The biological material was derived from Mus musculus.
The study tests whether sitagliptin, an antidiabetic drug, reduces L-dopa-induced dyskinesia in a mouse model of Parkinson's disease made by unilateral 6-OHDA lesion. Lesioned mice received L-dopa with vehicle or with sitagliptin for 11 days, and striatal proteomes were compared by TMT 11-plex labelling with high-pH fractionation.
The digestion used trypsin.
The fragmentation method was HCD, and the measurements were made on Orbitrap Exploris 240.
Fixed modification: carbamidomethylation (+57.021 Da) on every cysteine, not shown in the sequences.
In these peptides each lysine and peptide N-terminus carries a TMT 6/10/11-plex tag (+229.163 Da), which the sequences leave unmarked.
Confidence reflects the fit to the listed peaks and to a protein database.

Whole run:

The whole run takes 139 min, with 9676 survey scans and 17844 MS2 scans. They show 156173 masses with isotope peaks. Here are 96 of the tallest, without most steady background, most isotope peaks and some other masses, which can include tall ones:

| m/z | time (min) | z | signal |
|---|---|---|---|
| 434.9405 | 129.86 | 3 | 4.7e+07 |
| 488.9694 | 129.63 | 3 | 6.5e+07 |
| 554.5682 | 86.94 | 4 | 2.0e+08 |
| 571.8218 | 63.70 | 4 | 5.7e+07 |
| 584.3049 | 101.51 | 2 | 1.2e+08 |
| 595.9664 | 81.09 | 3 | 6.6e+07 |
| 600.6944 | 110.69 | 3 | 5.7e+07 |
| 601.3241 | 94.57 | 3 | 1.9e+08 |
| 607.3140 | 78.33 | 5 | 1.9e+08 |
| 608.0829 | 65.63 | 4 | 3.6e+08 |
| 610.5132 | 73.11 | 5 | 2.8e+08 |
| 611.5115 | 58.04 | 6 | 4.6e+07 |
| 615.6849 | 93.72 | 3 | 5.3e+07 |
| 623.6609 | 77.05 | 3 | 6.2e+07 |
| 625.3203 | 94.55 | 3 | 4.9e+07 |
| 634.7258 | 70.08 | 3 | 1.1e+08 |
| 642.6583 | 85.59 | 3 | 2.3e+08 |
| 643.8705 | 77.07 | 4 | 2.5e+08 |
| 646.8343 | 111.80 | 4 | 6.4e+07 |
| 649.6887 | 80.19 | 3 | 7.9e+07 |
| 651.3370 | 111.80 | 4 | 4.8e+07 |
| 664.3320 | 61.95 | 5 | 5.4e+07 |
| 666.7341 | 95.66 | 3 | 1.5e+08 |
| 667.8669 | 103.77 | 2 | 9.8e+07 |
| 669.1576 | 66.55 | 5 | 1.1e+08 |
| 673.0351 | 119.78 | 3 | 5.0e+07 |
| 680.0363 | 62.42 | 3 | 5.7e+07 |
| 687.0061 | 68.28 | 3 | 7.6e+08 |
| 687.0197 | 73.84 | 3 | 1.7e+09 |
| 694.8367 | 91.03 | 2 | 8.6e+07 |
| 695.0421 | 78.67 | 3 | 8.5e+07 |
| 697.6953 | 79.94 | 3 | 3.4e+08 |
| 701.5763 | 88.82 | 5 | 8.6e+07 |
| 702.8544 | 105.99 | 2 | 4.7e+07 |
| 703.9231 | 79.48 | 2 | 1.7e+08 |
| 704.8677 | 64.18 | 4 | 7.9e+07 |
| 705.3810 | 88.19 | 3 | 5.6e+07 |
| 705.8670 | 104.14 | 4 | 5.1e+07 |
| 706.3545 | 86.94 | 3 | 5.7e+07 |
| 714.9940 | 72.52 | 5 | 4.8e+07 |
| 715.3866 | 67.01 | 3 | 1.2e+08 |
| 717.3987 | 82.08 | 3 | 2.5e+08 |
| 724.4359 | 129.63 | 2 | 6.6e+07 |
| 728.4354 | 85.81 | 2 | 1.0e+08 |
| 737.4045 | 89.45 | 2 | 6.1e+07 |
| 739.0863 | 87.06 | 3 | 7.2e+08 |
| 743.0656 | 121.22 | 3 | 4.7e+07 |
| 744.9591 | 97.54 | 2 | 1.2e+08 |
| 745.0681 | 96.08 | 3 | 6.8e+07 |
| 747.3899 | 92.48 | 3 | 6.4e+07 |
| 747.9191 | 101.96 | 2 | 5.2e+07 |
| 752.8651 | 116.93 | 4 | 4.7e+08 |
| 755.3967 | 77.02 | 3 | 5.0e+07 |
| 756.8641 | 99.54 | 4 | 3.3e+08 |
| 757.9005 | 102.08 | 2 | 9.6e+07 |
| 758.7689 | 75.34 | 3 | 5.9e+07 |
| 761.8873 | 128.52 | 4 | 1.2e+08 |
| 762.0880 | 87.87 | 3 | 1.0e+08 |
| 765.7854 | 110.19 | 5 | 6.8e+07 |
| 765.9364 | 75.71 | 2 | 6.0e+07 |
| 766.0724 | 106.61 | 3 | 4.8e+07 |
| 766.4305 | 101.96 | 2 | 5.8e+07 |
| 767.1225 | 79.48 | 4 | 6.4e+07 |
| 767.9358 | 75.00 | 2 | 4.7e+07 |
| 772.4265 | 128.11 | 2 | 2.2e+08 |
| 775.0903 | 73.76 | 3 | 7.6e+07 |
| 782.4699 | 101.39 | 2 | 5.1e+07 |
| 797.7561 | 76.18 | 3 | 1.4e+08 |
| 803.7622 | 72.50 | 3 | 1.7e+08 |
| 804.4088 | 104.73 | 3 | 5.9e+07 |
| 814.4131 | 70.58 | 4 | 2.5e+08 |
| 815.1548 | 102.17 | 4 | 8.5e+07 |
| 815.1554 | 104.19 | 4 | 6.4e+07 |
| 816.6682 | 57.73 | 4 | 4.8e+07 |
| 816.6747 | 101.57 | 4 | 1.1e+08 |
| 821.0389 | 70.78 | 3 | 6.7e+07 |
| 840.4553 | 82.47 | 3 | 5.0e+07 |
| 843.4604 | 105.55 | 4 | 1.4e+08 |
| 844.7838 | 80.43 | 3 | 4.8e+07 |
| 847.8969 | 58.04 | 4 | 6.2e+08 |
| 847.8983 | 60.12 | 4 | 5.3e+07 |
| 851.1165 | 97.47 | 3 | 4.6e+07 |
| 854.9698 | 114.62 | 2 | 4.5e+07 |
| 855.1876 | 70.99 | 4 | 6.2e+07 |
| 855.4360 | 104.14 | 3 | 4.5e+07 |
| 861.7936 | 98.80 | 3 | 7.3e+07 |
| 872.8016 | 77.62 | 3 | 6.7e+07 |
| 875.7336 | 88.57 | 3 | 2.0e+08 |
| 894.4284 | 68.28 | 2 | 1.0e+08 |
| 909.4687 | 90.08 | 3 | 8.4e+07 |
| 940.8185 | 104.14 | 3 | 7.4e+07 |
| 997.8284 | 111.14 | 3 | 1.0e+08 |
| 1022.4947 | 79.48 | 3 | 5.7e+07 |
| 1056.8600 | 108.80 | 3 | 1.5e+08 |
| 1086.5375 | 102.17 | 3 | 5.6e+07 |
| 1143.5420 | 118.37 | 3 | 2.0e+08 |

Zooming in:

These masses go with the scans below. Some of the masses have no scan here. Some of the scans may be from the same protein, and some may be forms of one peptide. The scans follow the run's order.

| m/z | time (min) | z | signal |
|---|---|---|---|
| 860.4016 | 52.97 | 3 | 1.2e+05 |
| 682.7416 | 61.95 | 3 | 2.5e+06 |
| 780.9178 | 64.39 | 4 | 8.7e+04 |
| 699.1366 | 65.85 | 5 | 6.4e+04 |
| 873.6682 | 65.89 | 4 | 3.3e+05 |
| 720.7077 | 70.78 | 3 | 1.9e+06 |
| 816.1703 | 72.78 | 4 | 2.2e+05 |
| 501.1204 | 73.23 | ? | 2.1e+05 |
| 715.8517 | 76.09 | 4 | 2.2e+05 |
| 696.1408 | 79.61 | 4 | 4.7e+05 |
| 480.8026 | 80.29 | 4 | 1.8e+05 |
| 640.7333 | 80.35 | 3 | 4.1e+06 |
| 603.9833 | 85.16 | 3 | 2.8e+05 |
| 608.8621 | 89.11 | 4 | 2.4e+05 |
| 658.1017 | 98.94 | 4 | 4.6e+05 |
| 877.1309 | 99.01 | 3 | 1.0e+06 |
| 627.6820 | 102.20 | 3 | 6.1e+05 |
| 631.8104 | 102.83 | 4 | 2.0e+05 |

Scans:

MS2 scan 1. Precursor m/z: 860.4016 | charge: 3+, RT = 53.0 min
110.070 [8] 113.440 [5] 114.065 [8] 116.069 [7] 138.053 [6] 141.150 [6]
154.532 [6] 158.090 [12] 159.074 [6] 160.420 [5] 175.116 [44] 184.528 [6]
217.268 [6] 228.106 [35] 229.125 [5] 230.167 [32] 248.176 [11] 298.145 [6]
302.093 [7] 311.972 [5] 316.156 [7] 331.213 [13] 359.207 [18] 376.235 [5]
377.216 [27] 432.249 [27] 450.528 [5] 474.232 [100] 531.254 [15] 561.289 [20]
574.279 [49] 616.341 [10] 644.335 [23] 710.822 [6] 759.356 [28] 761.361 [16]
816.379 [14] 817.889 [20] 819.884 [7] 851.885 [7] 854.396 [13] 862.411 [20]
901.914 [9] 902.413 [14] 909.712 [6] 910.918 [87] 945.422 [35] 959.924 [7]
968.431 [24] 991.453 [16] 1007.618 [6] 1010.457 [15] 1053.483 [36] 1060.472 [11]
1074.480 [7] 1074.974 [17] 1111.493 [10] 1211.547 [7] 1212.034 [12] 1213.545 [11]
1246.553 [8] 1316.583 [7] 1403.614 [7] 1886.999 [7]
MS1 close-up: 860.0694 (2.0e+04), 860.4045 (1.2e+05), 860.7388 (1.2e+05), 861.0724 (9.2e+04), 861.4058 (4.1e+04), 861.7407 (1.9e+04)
Interpretation: no confident match

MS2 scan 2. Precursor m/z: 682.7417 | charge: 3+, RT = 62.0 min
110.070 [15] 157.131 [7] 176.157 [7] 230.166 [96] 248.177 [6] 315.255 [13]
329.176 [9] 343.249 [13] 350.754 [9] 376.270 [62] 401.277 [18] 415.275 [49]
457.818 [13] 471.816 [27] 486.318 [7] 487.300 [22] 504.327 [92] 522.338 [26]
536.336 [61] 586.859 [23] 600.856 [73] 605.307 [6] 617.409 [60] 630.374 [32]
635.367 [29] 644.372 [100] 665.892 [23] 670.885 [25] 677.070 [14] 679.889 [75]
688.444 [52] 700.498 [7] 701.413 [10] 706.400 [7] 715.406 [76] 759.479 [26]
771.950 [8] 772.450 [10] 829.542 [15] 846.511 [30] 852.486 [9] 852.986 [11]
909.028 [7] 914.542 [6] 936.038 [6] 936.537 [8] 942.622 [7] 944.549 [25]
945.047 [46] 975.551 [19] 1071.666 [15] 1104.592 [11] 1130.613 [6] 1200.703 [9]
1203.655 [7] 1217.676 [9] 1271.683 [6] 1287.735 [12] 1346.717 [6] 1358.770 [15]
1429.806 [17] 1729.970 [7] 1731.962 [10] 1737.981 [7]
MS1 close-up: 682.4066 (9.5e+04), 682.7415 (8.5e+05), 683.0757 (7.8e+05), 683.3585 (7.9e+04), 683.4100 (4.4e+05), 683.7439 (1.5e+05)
Interpretation: LKELEESAAIQK
Match probability: 99%
Protein: Monoacylglycerol lipase ABHD6 (Abhd6, Q8R2Y0)
Labelled peaks:
- 230.166: intact tag
- 315.255: a1
- 343.249: b1
- 350.754: b2++
- 376.270: y1
- 415.275: b3++
- 471.816: b4++
- 486.318: y2-H2O
- 487.300: y2-NH3
- 504.327: y2
- 536.336: b5++
- 600.856: b6++
- 617.409: y3
- 635.367: b7-H2O++
- 644.372: b7++
- 670.885: b8-H2O++
- 677.070: parent-NH3+++
- 679.889: b8++
- 688.444: y4
- 700.498: b2
- 706.400: b9-H2O++
- 715.406: b9++
- 759.479: y5
- 771.950: b10++
- 772.450: b10++ 13C
- 829.542: b3
- 846.511: y6
- 852.486: y11++
- 852.986: y11++ 13C
- 942.622: b4
- 975.551: y7
- 1071.666: b5
- 1104.592: y8
- 1200.703: b6
- 1217.676: y9
- 1287.735: b7
- 1346.717: y10
- 1358.770: b8
- 1429.806: b9

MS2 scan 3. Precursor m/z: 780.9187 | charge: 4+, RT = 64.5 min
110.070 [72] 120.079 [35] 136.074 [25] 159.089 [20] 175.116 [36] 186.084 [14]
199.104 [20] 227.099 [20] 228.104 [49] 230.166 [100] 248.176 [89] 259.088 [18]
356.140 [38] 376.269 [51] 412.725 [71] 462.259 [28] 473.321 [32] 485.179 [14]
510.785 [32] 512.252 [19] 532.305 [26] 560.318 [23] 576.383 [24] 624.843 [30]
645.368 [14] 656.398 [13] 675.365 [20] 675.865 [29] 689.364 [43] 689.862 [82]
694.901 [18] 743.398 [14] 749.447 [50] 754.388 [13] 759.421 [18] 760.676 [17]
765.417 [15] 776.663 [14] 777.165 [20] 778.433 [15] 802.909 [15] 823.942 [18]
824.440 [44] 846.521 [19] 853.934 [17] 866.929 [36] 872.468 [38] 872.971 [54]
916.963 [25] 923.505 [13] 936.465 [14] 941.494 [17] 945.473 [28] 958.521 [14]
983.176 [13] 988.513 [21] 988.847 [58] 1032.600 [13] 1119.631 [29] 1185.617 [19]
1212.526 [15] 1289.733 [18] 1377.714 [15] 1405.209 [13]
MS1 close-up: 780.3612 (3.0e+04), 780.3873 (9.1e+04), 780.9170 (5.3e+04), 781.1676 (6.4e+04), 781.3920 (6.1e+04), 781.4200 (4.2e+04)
Interpretation: AFKEEGQEPEEVGISWGAVSKR
Match probability: 99%
Protein: Scaffold attachment factor B2 (Safb2, Q80YR5)
Labelled peaks:
- 120.079: F immonium
- 159.089: W immonium
- 175.116: y1
- 230.166: intact tag
- 356.140: int(EPE)
- 485.179: int(EPEE)
- 532.305: b5++
- 560.318: y8++
- 624.843: b7++
- 645.368: y10++
- 689.364: b8++
- 694.901: y11++
- 759.421: y12++
- 776.663: parent-NH3++++
- 823.942: y13++
- 846.521: y6
- 866.929: b11++
- 872.468: y14++
- 872.971: y14++ 13C
- 936.465: b13-NH3++
- 1032.600: y7
- 1119.631: y8
- 1289.733: y10
- 1377.714: b8

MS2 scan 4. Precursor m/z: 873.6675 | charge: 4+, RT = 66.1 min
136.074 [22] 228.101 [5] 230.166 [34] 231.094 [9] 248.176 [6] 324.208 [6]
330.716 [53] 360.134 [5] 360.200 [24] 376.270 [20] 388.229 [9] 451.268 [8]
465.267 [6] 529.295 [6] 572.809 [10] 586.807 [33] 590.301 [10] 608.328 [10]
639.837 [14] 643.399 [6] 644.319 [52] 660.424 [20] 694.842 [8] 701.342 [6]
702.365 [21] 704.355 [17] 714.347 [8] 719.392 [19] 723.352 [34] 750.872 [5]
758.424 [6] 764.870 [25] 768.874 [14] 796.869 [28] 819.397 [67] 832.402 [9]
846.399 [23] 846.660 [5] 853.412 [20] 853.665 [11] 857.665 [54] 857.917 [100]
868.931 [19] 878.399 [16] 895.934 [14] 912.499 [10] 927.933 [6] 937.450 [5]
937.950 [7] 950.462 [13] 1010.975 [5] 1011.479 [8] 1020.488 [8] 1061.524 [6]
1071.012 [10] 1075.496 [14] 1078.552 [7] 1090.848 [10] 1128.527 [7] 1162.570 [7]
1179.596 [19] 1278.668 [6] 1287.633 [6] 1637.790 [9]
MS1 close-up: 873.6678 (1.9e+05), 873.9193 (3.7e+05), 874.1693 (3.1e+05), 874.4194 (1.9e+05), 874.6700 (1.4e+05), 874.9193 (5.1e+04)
Interpretation: AFRDPLQDDTGM[+15.9949]YVTEEVTSSEDQRK
Match probability: 99%
Protein: 1-phosphatidylinositol 3-phosphate 5-kinase (Pikfyve, Q9Z1T6)
Labelled peaks:
- 136.074: Y immonium
- 230.166: intact tag
- 231.094: int(TE)
- 330.716: y3++
- 360.134: int(TEE)
- 360.200: b4++
- 376.270: y1
- 388.229: y4++
- 465.267: b6++
- 529.295: b7++
- 586.807: b8++
- 590.301: y8++
- 639.837: y9++
- 643.399: y3-NH3
- 644.319: b9++
- 660.424: y3
- 694.842: b10++
- 702.365: b4-NH3
- 704.355: y10++
- 714.347: b11-H2O++
- 719.392: b4
- 723.352: b11++
- 758.424: y4-NH3
- 768.874: y11++
- 796.869: b12++
- 819.397: y12++
- 857.665: parent-CH4SO++++
- 857.917: parent-CH4SO++++ 13C
- 868.931: y13++
- 878.399: b13++
- 912.499: b6-NH3
- 927.933: b14++
- 950.462: y14++
- 1061.524: y7-NH3
- 1078.552: y7
- 1162.570: y8-NH3
- 1179.596: y8
- 1278.668: y9
- 1287.633: b9
- 1637.790: y12

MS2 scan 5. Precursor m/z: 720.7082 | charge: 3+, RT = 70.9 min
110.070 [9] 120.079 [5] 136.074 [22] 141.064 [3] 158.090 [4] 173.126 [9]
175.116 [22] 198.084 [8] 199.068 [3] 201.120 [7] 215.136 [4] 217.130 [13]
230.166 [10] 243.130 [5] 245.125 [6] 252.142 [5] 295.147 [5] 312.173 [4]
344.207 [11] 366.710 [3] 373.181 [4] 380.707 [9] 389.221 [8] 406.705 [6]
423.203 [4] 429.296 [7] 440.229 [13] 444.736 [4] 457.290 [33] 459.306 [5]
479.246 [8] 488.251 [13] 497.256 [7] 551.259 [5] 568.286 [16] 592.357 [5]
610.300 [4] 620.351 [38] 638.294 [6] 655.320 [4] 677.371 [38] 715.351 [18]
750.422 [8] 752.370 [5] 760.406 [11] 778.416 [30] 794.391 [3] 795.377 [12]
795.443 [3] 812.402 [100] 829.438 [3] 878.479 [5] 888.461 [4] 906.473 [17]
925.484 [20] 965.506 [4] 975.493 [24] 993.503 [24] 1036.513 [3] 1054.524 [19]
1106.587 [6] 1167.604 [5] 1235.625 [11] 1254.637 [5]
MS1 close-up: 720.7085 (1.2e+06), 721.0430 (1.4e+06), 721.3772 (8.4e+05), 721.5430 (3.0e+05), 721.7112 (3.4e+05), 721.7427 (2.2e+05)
Interpretation: NLYGTQSLELPFQGAHR
Match probability: 99%
Protein: Myelin-associated glycoprotein (Mag, P20917)
Labelled peaks:
- 110.070: H immonium
- 120.079: F immonium
- 136.074: Y immonium
- 158.090: y1-NH3
- 173.126: int(SL-CO)
- 175.116: y1
- 201.120: int(SL)
- 215.136: int(LE-CO)
- 217.130: int(PF-CO)
- 230.166: intact tag
- 243.130: int(LE)
- 245.125: int(PF)
- 295.147: y2-NH3
- 312.173: y2
- 344.207: b1
- 373.181: int(PFQ)
- 406.705: y7++
- 423.203: y4-NH3
- 429.296: a2
- 440.229: y4
- 457.290: b2
- 551.259: y5-NH3
- 568.286: y5
- 592.357: a3
- 620.351: b3
- 638.294: int(PFQGAH)
- 677.371: b4
- 715.351: y6
- 750.422: a5
- 760.406: b5-H2O
- 778.416: b5
- 795.377: y7-NH3
- 812.402: y7
- 878.479: a6
- 888.461: b6-H2O
- 906.473: b6
- 925.484: y8
- 965.506: a7
- 975.493: b7-H2O
- 993.503: b7
- 1036.513: y9-H2O
- 1054.524: y9
- 1106.587: b8
- 1167.604: y10
- 1235.625: b9
- 1254.637: y11

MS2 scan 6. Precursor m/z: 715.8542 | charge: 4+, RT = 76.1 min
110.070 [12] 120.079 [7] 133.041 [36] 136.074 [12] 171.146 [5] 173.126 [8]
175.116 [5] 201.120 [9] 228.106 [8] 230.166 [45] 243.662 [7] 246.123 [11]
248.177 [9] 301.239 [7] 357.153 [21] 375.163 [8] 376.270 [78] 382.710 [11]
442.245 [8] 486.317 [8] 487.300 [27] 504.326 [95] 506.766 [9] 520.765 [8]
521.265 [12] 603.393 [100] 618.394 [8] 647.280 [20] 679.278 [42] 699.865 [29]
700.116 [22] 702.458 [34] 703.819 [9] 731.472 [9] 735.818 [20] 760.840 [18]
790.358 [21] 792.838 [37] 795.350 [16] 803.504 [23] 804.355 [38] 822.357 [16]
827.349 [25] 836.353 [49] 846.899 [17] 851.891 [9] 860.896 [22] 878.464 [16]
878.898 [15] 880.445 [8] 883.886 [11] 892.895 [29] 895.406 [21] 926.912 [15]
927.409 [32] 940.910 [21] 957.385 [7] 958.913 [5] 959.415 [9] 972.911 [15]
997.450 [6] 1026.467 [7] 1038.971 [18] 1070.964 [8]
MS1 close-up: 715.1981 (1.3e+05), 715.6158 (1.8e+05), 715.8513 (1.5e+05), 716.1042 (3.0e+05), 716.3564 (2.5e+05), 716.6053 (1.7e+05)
Interpretation: M[+15.9949]GFCTDREDINSLCLTVVQK
Match probability: 99%
Protein: Hydroxymethylglutaryl-CoA synthase, cytoplasmic (Hmgcs1, Q8JZK9)
Labelled peaks:
- 120.079: F immonium
- 133.041: C(cam) immonium
- 173.126: int(SL-CO)
- 201.120: int(SL)
- 230.166: intact tag
- 357.153: int(CLT-H2O)
- 375.163: int(CLT)
- 376.270: y1
- 486.317: y2-H2O
- 487.300: y2-NH3
- 504.326: y2
- 603.393: y3
- 679.278: b9++
- 702.458: y4
- 735.818: b10++
- 792.838: b11++
- 803.504: y5
- 827.349: b12-H2O++
- 836.353: b12++
- 883.886: b13-H2O++
- 892.895: b13++
- 957.385: b6
- 972.911: b14++
- 1070.964: b16-H2O++

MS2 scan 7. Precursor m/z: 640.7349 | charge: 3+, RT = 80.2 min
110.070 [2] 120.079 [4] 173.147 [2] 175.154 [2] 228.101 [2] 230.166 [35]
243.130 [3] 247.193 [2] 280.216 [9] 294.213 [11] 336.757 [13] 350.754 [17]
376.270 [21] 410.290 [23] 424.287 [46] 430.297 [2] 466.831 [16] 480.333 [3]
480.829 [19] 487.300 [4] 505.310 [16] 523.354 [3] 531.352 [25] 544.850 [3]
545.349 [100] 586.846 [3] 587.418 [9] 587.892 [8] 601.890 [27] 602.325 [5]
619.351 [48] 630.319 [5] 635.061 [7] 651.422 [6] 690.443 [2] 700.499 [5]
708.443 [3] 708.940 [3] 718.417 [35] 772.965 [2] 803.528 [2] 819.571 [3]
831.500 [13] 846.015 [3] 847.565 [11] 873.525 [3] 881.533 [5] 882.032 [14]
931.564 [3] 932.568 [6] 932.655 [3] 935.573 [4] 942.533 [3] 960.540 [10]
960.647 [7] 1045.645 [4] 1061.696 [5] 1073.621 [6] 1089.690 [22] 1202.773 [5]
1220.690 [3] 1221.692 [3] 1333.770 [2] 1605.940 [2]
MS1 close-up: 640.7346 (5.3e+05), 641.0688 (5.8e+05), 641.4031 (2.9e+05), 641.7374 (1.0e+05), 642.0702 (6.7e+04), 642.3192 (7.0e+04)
Interpretation: KLFLEIVNEK
Match probability: 99%
Protein: Monoacylglycerol lipase ABHD6 (Abhd6, Q8R2Y0)
Labelled peaks:
- 120.079: F immonium
- 230.166: intact tag
- 243.130: int(LE)
- 294.213: b1++
- 350.754: b2++
- 376.270: y1
- 424.287: b3++
- 480.829: b4++
- 487.300: y2-H2O
- 505.310: y2
- 545.349: b5++
- 587.418: b1
- 601.890: b6++
- 602.325: y3-NH3
- 619.351: y3
- 635.061: parent-NH3+++
- 651.422: b7++
- 700.499: b2
- 708.443: b8++
- 708.940: b8++ 13C
- 718.417: y4
- 772.965: b9++
- 819.571: a3
- 831.500: y5
- 847.565: b3
- 932.655: a4
- 942.533: y6-H2O
- 960.540: y6
- 960.647: b4
- 1061.696: a5
- 1073.621: y7
- 1089.690: b5
- 1202.773: b6
- 1220.690: y8
- 1221.692: y8 13C
- 1333.770: y9

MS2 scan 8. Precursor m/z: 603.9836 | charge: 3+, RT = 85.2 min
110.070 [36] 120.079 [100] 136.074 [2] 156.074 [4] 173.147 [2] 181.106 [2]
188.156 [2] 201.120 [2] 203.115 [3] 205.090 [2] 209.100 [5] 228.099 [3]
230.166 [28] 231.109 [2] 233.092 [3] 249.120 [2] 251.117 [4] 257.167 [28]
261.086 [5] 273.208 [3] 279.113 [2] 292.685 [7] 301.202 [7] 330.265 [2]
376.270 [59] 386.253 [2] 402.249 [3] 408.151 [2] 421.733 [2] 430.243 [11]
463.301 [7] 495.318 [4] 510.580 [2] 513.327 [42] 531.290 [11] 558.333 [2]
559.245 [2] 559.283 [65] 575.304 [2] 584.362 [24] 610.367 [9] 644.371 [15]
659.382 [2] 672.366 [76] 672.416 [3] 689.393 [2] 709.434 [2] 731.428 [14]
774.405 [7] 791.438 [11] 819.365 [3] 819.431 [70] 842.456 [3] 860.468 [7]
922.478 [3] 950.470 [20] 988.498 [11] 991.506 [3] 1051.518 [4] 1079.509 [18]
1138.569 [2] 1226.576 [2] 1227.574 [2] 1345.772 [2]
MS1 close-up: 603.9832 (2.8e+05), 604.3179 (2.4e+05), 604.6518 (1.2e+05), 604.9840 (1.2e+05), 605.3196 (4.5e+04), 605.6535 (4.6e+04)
Interpretation: AEELFMEFAHK
Match probability: 99%
Protein: Spectrin alpha chain, erythrocytic 1 (Spta1, P08032)
Labelled peaks:
- 110.070: H immonium
- 120.079: F immonium
- 181.106: int(AH-CO)
- 209.100: int(AH)
- 230.166: intact tag
- 233.092: int(ME-CO)
- 251.117: int(FM-CO)
- 257.167: y2++
- 261.086: int(ME)
- 273.208: a1
- 279.113: int(FM)
- 292.685: y3++
- 301.202: b1
- 376.270: y1
- 402.249: a2
- 408.151: int(FME)
- 421.733: y5-H2O++
- 430.243: b2
- 495.318: y2-H2O
- 513.327: y2
- 531.290: a3
- 559.283: b3
- 584.362: y3
- 644.371: a4
- 672.366: b4
- 731.428: y4
- 791.438: a5
- 819.431: b5
- 842.456: y5-H2O
- 860.468: y5
- 922.478: a6
- 950.470: b6
- 991.506: y6
- 1051.518: a7
- 1079.509: b7
- 1138.569: y7
- 1226.576: b8
- 1227.574: b8 13C

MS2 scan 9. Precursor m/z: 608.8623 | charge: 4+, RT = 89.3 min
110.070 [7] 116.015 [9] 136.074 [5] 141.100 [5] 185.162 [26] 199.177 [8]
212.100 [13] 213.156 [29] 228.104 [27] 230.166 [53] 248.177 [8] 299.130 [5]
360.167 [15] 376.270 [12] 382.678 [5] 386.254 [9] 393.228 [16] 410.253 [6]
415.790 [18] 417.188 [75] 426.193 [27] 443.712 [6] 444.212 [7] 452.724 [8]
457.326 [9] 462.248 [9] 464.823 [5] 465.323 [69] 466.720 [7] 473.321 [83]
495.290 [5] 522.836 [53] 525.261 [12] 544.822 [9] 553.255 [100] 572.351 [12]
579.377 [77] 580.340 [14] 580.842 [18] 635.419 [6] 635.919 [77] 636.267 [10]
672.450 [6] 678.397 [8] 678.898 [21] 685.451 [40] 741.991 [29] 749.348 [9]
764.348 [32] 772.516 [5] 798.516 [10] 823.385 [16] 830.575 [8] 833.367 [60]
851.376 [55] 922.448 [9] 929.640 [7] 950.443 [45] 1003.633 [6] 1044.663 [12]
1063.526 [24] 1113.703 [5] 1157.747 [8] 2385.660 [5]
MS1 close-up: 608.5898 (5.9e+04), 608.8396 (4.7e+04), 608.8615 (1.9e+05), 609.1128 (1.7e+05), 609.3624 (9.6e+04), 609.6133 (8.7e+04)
Interpretation: YCPNSVLVIIDVKPK
Match probability: 99%
Protein: 26S proteasome non-ATPase regulatory subunit 7 (Psmd7, P26516)
Labelled peaks:
- 136.074: Y immonium
- 185.162: int(VL-CO)
- 212.100: int(PN)
- 213.156: int(VL)
- 230.166: intact tag
- 299.130: int(PNS)
- 376.270: y1
- 393.228: b1
- 415.790: y3++
- 457.326: int(VK)
- 465.323: y4++
- 473.321: y2
- 522.836: y5++
- 525.261: a2
- 553.255: b2
- 572.351: int(DVK)
- 579.377: y6++
- 635.919: y7++
- 685.451: y8++
- 741.991: y9++
- 764.348: b4
- 823.385: a5
- 830.575: y3
- 833.367: b5-H2O
- 851.376: b5
- 922.448: a6
- 929.640: y4
- 950.443: b6
- 1044.663: y5
- 1063.526: b7
- 1157.747: y6

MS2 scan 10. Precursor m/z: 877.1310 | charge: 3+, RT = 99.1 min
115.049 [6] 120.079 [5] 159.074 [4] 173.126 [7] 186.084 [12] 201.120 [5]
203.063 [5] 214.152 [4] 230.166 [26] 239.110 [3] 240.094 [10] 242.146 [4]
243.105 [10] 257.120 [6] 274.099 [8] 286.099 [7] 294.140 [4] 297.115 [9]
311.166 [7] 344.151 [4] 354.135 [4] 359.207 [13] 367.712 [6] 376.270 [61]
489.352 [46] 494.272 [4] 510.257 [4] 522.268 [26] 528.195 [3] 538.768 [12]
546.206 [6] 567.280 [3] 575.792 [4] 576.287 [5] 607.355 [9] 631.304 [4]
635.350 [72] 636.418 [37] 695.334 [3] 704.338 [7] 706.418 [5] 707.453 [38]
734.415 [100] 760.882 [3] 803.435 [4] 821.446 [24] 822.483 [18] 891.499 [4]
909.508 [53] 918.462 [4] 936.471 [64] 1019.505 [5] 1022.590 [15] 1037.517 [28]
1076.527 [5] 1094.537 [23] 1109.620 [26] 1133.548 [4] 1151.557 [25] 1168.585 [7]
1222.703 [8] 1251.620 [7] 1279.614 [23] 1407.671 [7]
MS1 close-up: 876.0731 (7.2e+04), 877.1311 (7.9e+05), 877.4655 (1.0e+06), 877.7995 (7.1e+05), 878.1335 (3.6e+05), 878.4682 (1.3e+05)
Interpretation: EYLVSDTGGQQLSISDAFIK
Match probability: 99%
Protein: 1-phosphatidylinositol 3-phosphate 5-kinase (Pikfyve, Q9Z1T6)
Labelled peaks:
- 115.049: int(GG)
- 120.079: F immonium
- 159.074: int(TG)
- 173.126: int(LS-CO)
- 186.084: int(GQ)
- 201.120: int(LS)
- 203.063: int(SD)
- 214.152: int(QL-CO)
- 230.166: intact tag
- 242.146: int(QL)
- 243.105: int(GGQ)
- 257.120: int(QQ)
- 274.099: int(DTG)
- 344.151: int(TGGQ)
- 359.207: b1
- 376.270: y1
- 489.352: y2
- 494.272: a2
- 522.268: b2
- 607.355: a3
- 635.350: b3
- 636.418: y3
- 706.418: a4
- 707.453: y4
- 734.415: b4
- 803.435: b5-H2O
- 821.446: b5
- 822.483: y5
- 891.499: y6-H2O
- 909.508: y6
- 918.462: b6-H2O
- 936.471: b6
- 1019.505: b7-H2O
- 1022.590: y7
- 1037.517: b7
- 1076.527: b8-H2O
- 1094.537: b8
- 1109.620: y8
- 1133.548: b9-H2O
- 1151.557: b9
- 1222.703: y9
- 1251.620: a10
- 1279.614: b10
- 1407.671: b11

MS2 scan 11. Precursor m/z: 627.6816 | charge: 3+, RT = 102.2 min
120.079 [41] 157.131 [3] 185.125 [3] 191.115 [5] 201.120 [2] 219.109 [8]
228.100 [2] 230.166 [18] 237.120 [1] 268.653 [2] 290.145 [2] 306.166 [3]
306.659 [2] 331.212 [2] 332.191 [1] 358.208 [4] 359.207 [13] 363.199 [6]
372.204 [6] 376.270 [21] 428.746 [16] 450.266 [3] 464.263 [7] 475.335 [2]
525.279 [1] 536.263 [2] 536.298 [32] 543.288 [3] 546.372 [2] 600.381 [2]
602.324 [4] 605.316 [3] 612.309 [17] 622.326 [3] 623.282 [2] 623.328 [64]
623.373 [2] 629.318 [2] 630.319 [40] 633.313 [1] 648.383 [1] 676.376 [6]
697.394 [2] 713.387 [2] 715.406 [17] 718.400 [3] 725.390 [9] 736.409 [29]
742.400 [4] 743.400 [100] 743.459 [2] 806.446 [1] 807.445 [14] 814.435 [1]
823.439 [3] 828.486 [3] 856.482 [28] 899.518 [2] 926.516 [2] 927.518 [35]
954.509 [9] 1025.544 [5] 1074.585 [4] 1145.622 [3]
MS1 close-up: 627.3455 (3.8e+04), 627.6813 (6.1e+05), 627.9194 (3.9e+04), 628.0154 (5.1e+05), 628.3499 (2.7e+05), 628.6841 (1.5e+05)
Interpretation: EPSSIIAFALSCK
Match probability: 99%
Protein: 1-phosphatidylinositol 3-phosphate 5-kinase (Pikfyve, Q9Z1T6)
Labelled peaks:
- 120.079: F immonium
- 157.131: int(IA-CO)
- 185.125: int(IA)
- 191.115: int(AF-CO)
- 201.120: int(SI)
- 219.109: int(AF)
- 230.166: intact tag
- 268.653: y2++
- 290.145: int(AFA)
- 331.212: a1
- 332.191: int(IAF)
- 359.207: b1
- 376.270: y1
- 525.279: b3-H2O
- 536.298: y2
- 543.288: b3
- 602.324: a4
- 605.316: y3-H2O
- 612.309: b4-H2O
- 623.328: y3
- 630.319: b4
- 713.387: y11++
- 715.406: a5
- 718.400: y4-H2O
- 725.390: b5-H2O
- 736.409: y4
- 743.400: b5
- 807.445: y5
- 828.486: a6
- 856.482: b6
- 899.518: a7
- 927.518: b7
- 954.509: y6
- 1025.544: y7
- 1074.585: b8
- 1145.622: b9

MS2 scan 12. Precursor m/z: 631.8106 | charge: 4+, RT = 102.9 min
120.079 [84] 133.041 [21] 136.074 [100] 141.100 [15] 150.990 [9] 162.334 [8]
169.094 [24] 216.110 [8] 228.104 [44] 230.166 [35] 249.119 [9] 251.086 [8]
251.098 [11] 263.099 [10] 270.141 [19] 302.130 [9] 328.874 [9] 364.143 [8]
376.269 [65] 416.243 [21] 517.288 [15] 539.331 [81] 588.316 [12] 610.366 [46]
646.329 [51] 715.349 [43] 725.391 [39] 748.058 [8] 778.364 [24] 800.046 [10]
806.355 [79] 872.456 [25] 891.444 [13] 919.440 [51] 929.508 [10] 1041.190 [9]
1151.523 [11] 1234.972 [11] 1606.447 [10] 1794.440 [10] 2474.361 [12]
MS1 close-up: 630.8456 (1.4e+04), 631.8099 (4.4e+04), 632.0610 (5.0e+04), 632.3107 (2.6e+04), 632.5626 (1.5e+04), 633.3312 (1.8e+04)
Interpretation: WTECLYSVDPATFDAYK
Match probability: 99%
Protein: Oxysterol-binding protein-related protein 1 (Osbpl1a, Q91XL9)
Labelled peaks:
- 120.079: F immonium
- 133.041: C(cam) immonium
- 136.074: Y immonium
- 141.100: int(PA-CO)
- 169.094: int(PA)
- 230.166: intact tag
- 249.119: int(TF)
- 251.098: int(YS)
- 263.099: int(FD)
- 270.141: int(PAT)
- 302.130: int(SVD)
- 364.143: int(TFD)
- 376.269: y1
- 416.243: b1
- 517.288: b2
- 539.331: y2
- 610.366: y3
- 646.329: b3
- 725.391: y4
- 778.364: a4
- 806.355: b4
- 872.456: y5
- 891.444: a5
- 919.440: b5
- 1151.523: b7-H2O

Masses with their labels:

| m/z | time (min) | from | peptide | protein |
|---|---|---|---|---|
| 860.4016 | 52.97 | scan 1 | unknown | - |
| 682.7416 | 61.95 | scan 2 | LKELEESAAIQK | Abhd6 |
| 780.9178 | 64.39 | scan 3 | AFKEEGQEPEEVGISWGAVSKR | Safb2 |
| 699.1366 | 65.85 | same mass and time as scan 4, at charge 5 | AFRDPLQDDTGM[+15.9949]YVTEEVTSSEDQRK | Pikfyve |
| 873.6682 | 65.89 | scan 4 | AFRDPLQDDTGM[+15.9949]YVTEEVTSSEDQRK | Pikfyve |
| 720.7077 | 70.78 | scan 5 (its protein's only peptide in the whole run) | NLYGTQSLELPFQGAHR | Mag (rests on one peptide) |
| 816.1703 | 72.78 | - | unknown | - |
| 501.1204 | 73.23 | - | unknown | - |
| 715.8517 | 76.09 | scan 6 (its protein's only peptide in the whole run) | M[+15.9949]GFCTDREDINSLCLTVVQK | Hmgcs1 (rests on one peptide) |
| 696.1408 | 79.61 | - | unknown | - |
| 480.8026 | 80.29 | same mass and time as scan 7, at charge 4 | KLFLEIVNEK | Abhd6 |
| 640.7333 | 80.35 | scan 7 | KLFLEIVNEK | Abhd6 |
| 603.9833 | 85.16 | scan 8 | AEELFMEFAHK | Spta1 |
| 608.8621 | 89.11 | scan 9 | YCPNSVLVIIDVKPK | Psmd7 |
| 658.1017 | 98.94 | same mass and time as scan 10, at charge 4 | EYLVSDTGGQQLSISDAFIK | Pikfyve |
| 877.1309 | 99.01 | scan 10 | EYLVSDTGGQQLSISDAFIK | Pikfyve |
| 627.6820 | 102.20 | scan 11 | EPSSIIAFALSCK | Pikfyve |
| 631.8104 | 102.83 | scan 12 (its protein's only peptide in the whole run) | WTECLYSVDPATFDAYK | Osbpl1a (rests on one peptide) |

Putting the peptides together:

- Scans 2 and 7: 2 peptides of Monoacylglycerol lipase ABHD6 (Abhd6, Q8R2Y0). These scans cover residues 188-199 and 245-254 of its 336 residues.
- Scans 4, 10 and 11: 3 peptides of 1-phosphatidylinositol 3-phosphate 5-kinase (Pikfyve, Q9Z1T6). These scans cover residues 546-565, 1013-1038 and 1665-1677 of its 2097 residues.